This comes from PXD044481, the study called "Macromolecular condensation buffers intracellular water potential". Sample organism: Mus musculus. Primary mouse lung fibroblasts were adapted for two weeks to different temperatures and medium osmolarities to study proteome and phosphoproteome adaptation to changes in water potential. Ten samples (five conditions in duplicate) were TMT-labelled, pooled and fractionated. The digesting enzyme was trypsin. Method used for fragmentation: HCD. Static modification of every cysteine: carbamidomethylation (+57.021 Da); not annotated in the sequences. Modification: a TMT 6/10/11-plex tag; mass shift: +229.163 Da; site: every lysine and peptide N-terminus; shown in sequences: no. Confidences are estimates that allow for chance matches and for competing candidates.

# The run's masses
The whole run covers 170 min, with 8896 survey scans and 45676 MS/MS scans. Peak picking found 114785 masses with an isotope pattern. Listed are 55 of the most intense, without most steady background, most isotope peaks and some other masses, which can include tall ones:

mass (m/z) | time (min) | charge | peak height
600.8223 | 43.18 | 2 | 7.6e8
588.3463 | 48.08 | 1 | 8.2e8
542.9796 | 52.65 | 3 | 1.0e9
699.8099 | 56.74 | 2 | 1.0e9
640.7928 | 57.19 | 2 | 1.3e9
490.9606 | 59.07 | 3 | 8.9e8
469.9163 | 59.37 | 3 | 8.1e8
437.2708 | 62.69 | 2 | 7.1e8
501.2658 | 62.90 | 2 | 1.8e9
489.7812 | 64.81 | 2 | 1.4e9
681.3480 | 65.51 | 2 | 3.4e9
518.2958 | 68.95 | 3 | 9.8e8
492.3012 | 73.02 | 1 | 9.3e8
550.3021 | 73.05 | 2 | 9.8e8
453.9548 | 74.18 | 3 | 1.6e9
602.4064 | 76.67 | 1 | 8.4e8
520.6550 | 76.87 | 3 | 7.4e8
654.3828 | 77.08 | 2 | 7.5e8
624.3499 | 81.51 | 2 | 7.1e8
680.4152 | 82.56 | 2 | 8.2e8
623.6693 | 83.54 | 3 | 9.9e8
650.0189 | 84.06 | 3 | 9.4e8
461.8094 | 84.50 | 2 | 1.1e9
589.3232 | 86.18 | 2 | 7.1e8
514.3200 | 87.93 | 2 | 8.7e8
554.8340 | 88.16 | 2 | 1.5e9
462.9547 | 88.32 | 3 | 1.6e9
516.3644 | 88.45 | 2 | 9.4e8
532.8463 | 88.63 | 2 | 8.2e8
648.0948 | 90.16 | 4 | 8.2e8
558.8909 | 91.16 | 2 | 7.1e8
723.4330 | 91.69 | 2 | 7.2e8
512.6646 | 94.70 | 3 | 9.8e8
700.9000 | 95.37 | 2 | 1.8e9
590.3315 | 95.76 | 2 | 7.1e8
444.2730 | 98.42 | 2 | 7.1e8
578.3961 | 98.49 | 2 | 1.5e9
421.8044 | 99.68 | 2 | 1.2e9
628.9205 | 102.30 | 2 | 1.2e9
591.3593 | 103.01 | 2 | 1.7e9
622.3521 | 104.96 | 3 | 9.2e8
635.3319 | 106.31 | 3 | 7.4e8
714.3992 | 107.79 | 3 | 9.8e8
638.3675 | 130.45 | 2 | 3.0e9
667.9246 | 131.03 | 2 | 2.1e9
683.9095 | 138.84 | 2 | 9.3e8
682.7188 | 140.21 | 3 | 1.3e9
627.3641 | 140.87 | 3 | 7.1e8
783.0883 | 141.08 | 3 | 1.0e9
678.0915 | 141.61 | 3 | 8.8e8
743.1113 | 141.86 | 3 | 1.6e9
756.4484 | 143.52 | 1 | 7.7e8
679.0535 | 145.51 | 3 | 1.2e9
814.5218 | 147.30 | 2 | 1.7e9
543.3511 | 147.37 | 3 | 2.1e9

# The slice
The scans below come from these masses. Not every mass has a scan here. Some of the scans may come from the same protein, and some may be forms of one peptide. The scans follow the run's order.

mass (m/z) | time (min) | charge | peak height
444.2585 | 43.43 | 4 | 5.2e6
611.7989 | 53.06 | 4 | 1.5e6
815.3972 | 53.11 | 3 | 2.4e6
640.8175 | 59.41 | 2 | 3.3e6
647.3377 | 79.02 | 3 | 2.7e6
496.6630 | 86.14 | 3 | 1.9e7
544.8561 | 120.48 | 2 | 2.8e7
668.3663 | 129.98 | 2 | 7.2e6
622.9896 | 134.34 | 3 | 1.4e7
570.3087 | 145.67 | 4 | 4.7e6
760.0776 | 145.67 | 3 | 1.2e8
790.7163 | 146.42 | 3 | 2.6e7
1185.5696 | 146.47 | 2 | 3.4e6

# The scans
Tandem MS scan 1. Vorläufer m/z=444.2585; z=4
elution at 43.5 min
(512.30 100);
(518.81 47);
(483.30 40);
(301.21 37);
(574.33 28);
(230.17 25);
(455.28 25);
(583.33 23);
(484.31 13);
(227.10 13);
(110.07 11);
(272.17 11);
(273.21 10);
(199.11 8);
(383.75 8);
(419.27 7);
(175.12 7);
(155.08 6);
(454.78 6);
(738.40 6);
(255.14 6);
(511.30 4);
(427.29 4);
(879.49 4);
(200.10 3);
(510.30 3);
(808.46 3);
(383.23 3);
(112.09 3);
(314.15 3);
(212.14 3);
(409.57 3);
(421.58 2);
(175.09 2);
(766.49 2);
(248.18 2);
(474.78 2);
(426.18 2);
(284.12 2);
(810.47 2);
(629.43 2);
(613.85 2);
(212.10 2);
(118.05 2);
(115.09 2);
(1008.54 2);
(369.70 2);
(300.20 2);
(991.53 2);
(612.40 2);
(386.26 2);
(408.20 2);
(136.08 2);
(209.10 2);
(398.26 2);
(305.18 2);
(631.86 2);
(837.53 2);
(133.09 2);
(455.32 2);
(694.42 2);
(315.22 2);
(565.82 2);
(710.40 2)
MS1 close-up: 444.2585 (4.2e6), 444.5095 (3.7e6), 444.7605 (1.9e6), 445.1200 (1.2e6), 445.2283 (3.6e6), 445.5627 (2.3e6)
Labelled peaks:
175.12 → y1+
272.17 → y2+
629.43 → y3+
315.22 → y3++
766.49 → y4+
383.75 → y4++
837.53 → y5+
419.27 → y5++
454.78 → y6++
483.30 → y7++
518.81 → y8++
583.33 → y9++
631.86 → y10++
421.58 → y10+++
301.21 → b1+
398.26 → b2+
455.28 → b3+
512.30 → b4+
738.40 → b6+
1008.54 → b10+
255.14 → y2-NH3+
612.40 → y3-NH3+
474.78 → y7-NH3++
510.30 → y8-NH3++
574.33 → y9-H2O++
273.21 → a1+
427.29 → a3+
484.31 → a4+
710.40 → a6+
155.08 → int PG
199.11 → int PE-CO
200.10 → int AGA
209.10 → int AH
212.10 → int PGG
227.10 → int PE
284.12 → int GPE
455.32 → int KP
110.07 → imm. H
112.09 → imm. R-NH3
230.17 → intact tag
First choice: APGGPEAGAAHKPR - very high, 99%

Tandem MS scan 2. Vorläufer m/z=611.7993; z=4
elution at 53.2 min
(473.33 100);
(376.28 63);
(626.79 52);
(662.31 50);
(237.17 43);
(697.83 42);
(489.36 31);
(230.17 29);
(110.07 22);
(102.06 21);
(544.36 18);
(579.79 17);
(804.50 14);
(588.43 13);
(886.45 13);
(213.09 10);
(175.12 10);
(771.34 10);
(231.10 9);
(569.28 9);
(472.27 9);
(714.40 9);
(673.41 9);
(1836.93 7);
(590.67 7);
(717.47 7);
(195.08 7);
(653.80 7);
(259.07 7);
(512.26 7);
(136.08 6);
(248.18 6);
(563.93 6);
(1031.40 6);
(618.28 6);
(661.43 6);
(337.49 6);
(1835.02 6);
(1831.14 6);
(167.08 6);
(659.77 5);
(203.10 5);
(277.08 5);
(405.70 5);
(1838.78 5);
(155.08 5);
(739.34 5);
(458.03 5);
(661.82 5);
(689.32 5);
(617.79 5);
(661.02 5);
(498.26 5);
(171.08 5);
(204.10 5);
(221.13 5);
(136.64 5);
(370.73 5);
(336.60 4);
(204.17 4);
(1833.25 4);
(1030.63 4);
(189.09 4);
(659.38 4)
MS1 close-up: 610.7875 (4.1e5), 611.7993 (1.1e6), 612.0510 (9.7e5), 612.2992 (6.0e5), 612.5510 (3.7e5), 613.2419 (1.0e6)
Labelled peaks:
376.28 → y1+
473.33 → y2+
237.17 → y2++
544.36 → y3+
673.41 → y4+
472.27 → b2+
714.40 → b4+
886.45 → b6+
512.26 → b7++
569.28 → b8++
626.79 → b9++
662.31 → b10++
697.83 → b11++
771.34 → b12++
617.79 → b9-H2O++
618.28 → b9-NH3++
653.80 → b10-NH3++
689.32 → b11-NH3++
203.10 → int ET-CO
213.09 → int ET-H2O
231.10 → int ET
259.07 → int M[+15.9949]E-H2O
277.08 → int M[+15.9949]E
102.06 → imm. E
110.07 → imm. H
230.17 → intact tag
First choice: QNLEGDHNDAAM[+15.9949]ETEAPK - very high, 99%

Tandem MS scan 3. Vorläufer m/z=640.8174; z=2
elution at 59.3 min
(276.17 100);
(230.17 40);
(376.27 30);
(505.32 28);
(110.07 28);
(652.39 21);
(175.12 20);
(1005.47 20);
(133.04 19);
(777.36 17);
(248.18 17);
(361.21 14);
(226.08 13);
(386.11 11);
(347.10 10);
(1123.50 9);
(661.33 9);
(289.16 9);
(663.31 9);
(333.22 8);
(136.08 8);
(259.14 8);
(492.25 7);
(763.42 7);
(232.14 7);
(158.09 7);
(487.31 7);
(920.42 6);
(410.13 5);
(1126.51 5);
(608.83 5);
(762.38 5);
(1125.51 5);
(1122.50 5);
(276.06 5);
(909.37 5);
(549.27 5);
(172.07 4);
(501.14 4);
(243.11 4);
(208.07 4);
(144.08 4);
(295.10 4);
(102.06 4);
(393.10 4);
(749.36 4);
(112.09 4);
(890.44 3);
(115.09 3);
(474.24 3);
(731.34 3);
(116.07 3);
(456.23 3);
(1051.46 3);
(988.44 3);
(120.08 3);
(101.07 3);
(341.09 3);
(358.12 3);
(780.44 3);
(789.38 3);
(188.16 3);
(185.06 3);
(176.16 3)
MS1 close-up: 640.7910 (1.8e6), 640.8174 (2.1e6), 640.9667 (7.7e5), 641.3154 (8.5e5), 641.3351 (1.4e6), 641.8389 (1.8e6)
Labelled peaks:
175.12 → y1+
276.17 → y2+
789.38 → y7+
920.42 → y8+
361.21 → b1+
492.25 → b2+
549.27 → b3+
663.31 → b4+
777.36 → b5+
890.44 → b6+
1005.47 → b7+
158.09 → y1-NH3+
259.14 → y2-NH3+
474.24 → b2-H2O+
988.44 → b7-NH3+
333.22 → a1+
749.36 → a5+
112.09 → imm. R-NH3
230.17 → intact tag
First choice: MMGNNIDTR - very high, 99%

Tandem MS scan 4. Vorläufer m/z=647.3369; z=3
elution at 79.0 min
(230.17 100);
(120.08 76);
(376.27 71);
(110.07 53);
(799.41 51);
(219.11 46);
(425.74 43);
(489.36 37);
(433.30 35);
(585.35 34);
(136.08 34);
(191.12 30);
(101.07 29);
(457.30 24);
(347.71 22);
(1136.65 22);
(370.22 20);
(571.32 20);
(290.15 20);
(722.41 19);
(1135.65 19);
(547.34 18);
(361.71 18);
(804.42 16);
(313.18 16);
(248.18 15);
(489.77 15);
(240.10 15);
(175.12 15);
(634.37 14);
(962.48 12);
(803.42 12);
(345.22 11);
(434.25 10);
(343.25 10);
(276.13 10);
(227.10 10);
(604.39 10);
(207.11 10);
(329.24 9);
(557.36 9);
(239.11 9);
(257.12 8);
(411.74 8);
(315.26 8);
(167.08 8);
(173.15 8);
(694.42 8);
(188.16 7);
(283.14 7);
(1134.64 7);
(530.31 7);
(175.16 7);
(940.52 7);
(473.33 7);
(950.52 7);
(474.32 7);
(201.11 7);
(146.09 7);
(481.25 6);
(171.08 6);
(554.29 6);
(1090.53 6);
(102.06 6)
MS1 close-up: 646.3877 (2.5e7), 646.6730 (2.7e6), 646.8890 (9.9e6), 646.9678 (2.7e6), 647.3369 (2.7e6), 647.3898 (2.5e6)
Labelled peaks:
175.12 → y1+
345.22 → y3+
571.32 → y5+
799.41 → y7+
962.48 → y8+
1090.53 → y9+
329.24 → b1+
457.30 → b2+
585.35 → b3+
722.41 → b4+
361.71 → b4++
425.74 → b5++
489.77 → b6++
554.29 → y5-NH3+
481.25 → b6-NH3++
557.36 → a3+
694.42 → a4+
101.07 → imm. Q
102.06 → imm. E
110.07 → imm. H
136.08 → imm. Y
230.17 → intact tag
First choice: VQQHQQYPMPELGR - very high, 99%

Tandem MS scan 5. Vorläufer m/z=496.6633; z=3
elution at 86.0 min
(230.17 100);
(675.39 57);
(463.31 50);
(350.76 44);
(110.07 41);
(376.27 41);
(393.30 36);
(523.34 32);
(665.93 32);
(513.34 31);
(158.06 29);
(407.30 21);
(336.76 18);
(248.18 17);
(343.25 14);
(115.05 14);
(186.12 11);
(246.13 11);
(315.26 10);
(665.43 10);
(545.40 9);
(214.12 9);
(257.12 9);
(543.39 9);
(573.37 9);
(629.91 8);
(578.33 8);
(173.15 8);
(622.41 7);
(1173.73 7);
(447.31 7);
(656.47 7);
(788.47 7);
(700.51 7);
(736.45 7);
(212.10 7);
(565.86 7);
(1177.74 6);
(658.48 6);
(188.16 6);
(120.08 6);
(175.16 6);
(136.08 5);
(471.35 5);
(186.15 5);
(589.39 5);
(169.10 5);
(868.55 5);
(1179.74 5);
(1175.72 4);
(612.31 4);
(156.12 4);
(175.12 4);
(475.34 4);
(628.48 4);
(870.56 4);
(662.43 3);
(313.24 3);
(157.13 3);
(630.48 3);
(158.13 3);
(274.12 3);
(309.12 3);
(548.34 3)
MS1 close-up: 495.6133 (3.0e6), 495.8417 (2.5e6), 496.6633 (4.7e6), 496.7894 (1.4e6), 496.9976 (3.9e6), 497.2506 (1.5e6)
Labelled peaks:
376.27 → y1+
463.31 → y2+
578.33 → y3+
675.39 → y4+
788.47 → y5+
573.37 → y6++
343.25 → b1+
700.51 → b2+
350.76 → b2++
407.30 → b3++
513.34 → b5++
447.31 → b4-NH3++
548.34 → b6-NH3++
315.26 → a1+
230.17 → intact tag
First choice: LKIPDSK - very high, 99%

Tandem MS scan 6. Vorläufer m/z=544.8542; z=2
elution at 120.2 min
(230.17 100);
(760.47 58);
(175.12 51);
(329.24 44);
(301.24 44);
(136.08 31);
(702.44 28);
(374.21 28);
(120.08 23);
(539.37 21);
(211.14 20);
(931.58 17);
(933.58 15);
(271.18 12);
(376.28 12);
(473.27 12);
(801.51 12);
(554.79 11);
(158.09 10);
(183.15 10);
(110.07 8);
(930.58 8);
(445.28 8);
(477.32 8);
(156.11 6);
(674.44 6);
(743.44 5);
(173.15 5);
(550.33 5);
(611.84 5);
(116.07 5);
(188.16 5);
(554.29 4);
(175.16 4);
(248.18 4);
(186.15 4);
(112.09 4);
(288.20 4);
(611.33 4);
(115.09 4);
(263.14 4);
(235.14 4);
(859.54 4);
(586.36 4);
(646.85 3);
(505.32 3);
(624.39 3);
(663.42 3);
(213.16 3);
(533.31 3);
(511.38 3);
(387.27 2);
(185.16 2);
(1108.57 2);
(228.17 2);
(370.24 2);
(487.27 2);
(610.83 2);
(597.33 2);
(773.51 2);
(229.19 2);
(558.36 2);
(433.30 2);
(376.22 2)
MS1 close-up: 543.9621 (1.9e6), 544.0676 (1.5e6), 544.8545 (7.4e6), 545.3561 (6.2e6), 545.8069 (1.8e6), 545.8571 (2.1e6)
Labelled peaks:
175.12 → y1+
288.20 → y2+
387.27 → y3+
550.33 → y4+
663.42 → y5+
760.47 → y6+
329.24 → b1+
539.37 → b3+
702.44 → b4+
801.51 → b5+
158.09 → y1-NH3+
271.18 → y2-NH3+
370.24 → y3-NH3+
533.31 → y4-NH3+
743.44 → y6-NH3+
301.24 → a1+
511.38 → a3+
674.44 → a4+
773.51 → a5+
183.15 → int PL-CO
185.16 → int VL-CO
211.14 → int PL
213.16 → int VL
235.14 → int YV-CO
263.14 → int YV
374.21 → int PLY
376.22 → int LYV
473.27 → int PLYV
586.36 → int PLYVL
112.09 → imm. R-NH3
136.08 → imm. Y
230.17 → intact tag
First choice: VPLYVLR - very high, 99%

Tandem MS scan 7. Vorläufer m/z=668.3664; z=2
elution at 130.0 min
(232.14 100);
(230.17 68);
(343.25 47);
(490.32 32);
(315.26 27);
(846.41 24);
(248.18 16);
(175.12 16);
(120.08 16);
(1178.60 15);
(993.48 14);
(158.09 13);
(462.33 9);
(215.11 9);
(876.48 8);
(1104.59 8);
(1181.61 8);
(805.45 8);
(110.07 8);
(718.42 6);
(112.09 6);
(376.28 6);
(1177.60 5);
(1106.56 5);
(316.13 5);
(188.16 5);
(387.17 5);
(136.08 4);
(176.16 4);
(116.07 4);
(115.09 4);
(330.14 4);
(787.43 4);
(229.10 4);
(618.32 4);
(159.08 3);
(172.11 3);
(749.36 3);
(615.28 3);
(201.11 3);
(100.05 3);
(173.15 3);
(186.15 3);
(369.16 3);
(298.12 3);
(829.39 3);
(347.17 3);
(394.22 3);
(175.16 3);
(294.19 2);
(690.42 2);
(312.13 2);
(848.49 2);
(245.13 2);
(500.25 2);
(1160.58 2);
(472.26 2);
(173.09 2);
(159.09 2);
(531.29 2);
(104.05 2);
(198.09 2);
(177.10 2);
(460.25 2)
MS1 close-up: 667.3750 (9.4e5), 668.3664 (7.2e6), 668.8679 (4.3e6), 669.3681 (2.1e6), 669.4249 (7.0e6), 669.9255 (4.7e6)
Labelled peaks:
175.12 → y1+
232.14 → y2+
347.17 → y3+
460.25 → y4+
531.29 → y5+
618.32 → y6+
749.36 → y7+
846.41 → y8+
993.48 → y9+
343.25 → b1+
490.32 → b2+
718.42 → b4+
805.45 → b5+
876.48 → b6+
1104.59 → b8+
158.09 → y1-NH3+
215.11 → y2-NH3+
330.14 → y3-NH3+
829.39 → y8-NH3+
787.43 → b5-H2O+
315.26 → a1+
462.33 → a2+
690.42 → a4+
848.49 → a6+
159.08 → int SA
201.11 → int PM-CO
229.10 → int PM
245.13 → int FP
298.12 → int PMS-H2O
316.13 → int PMS
387.17 → int PMSA
500.25 → int PMSAL
615.28 → int PMSALD
104.05 → imm. M
112.09 → imm. R-NH3
120.08 → imm. F
230.17 → intact tag
First choice: LFPMSALDGR - very high, 99%

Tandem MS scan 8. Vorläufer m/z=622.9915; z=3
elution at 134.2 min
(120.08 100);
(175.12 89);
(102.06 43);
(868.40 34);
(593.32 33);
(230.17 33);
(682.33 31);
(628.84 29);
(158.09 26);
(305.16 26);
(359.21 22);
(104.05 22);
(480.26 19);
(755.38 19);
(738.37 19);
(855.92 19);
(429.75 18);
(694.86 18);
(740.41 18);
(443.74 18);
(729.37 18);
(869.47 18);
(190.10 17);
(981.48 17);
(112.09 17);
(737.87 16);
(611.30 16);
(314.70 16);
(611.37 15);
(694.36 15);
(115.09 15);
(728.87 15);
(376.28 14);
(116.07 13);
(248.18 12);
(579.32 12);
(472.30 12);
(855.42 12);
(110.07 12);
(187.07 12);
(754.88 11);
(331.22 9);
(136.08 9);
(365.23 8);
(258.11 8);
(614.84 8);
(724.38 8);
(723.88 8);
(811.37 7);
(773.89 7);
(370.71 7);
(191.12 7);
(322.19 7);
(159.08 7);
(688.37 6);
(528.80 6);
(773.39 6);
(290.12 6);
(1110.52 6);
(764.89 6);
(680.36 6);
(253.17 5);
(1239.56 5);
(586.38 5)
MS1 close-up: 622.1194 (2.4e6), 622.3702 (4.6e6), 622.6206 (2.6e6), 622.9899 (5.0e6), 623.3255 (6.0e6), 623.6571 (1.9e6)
Labelled peaks:
175.12 → y1+
322.19 → y2+
480.26 → y4+
611.30 → y5+
682.33 → y6+
811.37 → y7+
868.40 → y8+
981.48 → y9+
1110.52 → y10+
1239.56 → y11+
754.88 → y13++
359.21 → b1+
472.30 → b2+
314.70 → b3++
443.74 → b5++
528.80 → b7++
593.32 → b8++
628.84 → b9++
694.36 → b10++
737.87 → b11++
773.39 → b12++
158.09 → y1-NH3+
305.16 → y2-NH3+
611.37 → b3-NH3+
740.41 → b4-NH3+
370.71 → b4-NH3++
728.87 → b11-H2O++
331.22 → a1+
159.08 → int SA
187.07 → int GE
258.11 → int GEA
290.12 → int AMS
102.06 → imm. E
104.05 → imm. M
112.09 → imm. R-NH3
120.08 → imm. F
230.17 → intact tag
694.86 → b10++ M+1
729.37 → b11-H2O++ M+1
738.37 → b11++ M+1
755.38 → y13++ M+1
773.89 → b12++ M+1
First choice: ELREELGEAMSAFR - very high, 99%

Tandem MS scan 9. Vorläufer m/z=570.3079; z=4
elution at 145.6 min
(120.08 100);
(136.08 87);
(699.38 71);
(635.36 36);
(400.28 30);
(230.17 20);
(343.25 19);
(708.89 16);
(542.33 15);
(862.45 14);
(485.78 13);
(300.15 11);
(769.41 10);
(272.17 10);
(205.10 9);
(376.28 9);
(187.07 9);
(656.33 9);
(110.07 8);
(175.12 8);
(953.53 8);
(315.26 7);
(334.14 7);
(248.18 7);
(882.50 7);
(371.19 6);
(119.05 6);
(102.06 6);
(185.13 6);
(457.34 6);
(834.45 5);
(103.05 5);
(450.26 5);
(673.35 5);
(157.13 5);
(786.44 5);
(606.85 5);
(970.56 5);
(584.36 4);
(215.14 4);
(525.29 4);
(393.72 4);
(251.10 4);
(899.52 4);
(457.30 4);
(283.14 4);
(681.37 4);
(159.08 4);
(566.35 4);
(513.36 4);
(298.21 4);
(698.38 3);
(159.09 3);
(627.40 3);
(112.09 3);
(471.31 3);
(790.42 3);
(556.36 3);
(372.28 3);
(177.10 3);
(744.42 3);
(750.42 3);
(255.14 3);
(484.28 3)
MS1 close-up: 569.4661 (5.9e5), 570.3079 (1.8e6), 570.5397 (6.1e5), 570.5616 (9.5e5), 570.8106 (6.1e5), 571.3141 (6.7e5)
Labelled peaks:
175.12 → y1+
272.17 → y2+
673.35 → y5+
786.44 → y6+
393.72 → y6++
899.52 → y7+
450.26 → y7++
970.56 → y8+
485.78 → y8++
606.85 → y10++
635.36 → y11++
708.89 → y12++
790.42 → y13++
343.25 → b1+
400.28 → b2+
584.36 → b4+
699.38 → b5+
862.45 → b6+
255.14 → y2-NH3+
525.29 → y4-NH3+
656.33 → y5-NH3+
769.41 → y6-NH3+
882.50 → y7-NH3+
953.53 → y8-NH3+
566.35 → b4-H2O+
681.37 → b5-H2O+
315.26 → a1+
372.28 → a2+
556.36 → a4+
834.45 → a6+
157.13 → int IA-CO
159.08 → int GE-CO
177.10 → int FG-CO
185.13 → int IA
187.07 → int GE
205.10 → int FG
298.21 → int IAL
300.15 → int GEI
334.14 → int FGE
371.19 → int GEIA
102.06 → imm. E
112.09 → imm. R-NH3
120.08 → imm. F
136.08 → imm. Y
230.17 → intact tag
First choice: LGPSDYFGEIALLMNRPR - very high, 99%

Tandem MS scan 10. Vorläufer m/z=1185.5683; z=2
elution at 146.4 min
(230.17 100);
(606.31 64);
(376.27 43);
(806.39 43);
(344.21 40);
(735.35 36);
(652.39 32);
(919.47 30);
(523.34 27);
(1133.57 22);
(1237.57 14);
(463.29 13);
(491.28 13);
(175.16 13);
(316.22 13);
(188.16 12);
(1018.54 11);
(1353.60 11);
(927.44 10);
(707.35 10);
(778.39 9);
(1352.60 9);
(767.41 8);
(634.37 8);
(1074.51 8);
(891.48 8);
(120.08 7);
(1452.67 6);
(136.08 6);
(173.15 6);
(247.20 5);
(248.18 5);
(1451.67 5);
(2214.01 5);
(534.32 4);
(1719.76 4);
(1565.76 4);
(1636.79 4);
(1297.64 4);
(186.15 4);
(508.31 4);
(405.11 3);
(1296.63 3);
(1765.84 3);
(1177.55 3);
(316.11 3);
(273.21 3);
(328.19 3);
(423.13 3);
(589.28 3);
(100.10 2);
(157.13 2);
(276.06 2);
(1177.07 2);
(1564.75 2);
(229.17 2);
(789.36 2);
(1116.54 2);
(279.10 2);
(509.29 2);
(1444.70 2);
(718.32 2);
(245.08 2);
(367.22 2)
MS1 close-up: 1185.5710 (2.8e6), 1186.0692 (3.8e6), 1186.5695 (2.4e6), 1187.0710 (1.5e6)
Labelled peaks:
376.27 → y1+
523.34 → y2+
652.39 → y3+
767.41 → y4+
927.44 → y5+
1074.51 → y6+
1237.57 → y7+
1352.60 → y8+
1451.67 → y9+
1564.75 → y10+
344.21 → b1+
491.28 → b2+
606.31 → b3+
735.35 → b4+
806.39 → b5+
919.47 → b6+
1018.54 → b7+
1133.57 → b8+
1296.63 → b9+
634.37 → y3-H2O+
589.28 → b3-NH3+
718.32 → b4-NH3+
789.36 → b5-NH3+
1116.54 → b8-NH3+
316.22 → a1+
463.29 → a2+
707.35 → a4+
778.39 → a5+
891.48 → a6+
1177.07 → precursor-NH3++
245.08 → int DE
276.06 → int CD
279.10 → int DY
316.11 → int DEA
328.19 → int LVD
405.11 → int CDE
423.13 → int FCD
120.08 → imm. F
136.08 → imm. Y
230.17 → intact tag
1297.64 → b9+ M+1
1353.60 → y8+ M+1
1452.67 → y9+ M+1
1565.76 → y10+ M+1
First choice: NFDEALVDYFCDEFK - very high, 99%

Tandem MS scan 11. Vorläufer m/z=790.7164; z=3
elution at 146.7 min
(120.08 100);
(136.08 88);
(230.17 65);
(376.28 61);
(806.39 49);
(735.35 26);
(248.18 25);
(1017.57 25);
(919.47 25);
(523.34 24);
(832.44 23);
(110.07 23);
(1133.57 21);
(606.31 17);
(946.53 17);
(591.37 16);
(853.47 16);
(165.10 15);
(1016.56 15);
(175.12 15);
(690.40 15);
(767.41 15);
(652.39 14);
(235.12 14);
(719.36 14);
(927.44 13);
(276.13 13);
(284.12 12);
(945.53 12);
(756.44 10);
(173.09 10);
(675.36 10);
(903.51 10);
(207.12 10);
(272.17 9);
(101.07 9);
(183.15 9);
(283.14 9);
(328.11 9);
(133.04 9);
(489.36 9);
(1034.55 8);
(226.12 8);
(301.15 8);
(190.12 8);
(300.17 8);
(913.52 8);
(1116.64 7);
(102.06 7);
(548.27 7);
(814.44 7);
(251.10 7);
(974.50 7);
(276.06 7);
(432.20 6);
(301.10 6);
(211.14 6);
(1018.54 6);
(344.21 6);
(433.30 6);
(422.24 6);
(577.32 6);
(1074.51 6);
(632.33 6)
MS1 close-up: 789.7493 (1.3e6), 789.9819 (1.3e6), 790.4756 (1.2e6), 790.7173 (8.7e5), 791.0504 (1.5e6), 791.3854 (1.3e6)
Same neutral mass as scan 10, in a different charge state and at about the same time. The peaks in common include that scan's b7+, b8+, y1+, y2+, y3+, y4+, y5+ and y6+.
Labelled peaks:
376.28 → y1+
523.34 → y2+
652.39 → y3+
767.41 → y4+
927.44 → y5+
1074.51 → y6+
344.21 → b1+
606.31 → b3+
735.35 → b4+
806.39 → b5+
919.47 → b6+
1018.54 → b7+
1133.57 → b8+
276.06 → int CD
102.06 → imm. E
120.08 → imm. F
133.04 → imm. C(cam)
136.08 → imm. Y
230.17 → intact tag
First choice: NFDEALVDYFCDEFK - very high, 99%

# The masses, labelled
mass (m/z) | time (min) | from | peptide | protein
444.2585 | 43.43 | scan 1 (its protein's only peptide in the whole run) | APGGPEAGAAHKPR | RIKEN cDNA 2200002D01 gene (Q9D809) (rests on one peptide)
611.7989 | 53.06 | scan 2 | QNLEGDHNDAAM[+15.9949]ETEAPK | Hspa4l
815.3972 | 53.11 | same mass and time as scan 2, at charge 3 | QNLEGDHNDAAM[+15.9949]ETEAPK | Hspa4l
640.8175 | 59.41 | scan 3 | MMGNNIDTR | Garre1
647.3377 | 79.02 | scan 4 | VQQHQQYPMPELGR | Garre1
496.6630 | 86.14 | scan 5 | LKIPDSK | Nudt16
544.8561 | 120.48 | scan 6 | VPLYVLR | Nudt16
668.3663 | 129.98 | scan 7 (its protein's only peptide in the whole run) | LFPMSALDGR | Cdc42bpa (rests on one peptide)
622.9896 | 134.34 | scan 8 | ELREELGEAMSAFR | Nudt16
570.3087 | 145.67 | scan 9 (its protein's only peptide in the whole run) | LGPSDYFGEIALLMNRPR | Prkar1a (rests on one peptide)
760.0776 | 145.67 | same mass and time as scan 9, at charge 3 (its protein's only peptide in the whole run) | LGPSDYFGEIALLMNRPR | Prkar1a (rests on one peptide)
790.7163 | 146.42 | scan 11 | NFDEALVDYFCDEFK | Hspa4l
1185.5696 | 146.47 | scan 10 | NFDEALVDYFCDEFK | Hspa4l

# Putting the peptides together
- Scans 2, 10 and 11: 2 peptides of Heat shock 70 kDa protein 4L (Hspa4l, P48722). These scans cover residues 235-249 and 501-518 of its 838 residues.
- Scans 3 and 4: 2 peptides of Granule associated Rac and RHOG effector 1 (Garre1, Q8C5X1). These scans cover residues 26-39 and 568-576 of its 1059 residues.
- Scans 5, 6 and 8: 3 peptides of U8 snoRNA-decapping enzyme (Nudt16, Q6P3D0). These scans cover residues 76-89, 143-149 and 189-195 of its 195 residues.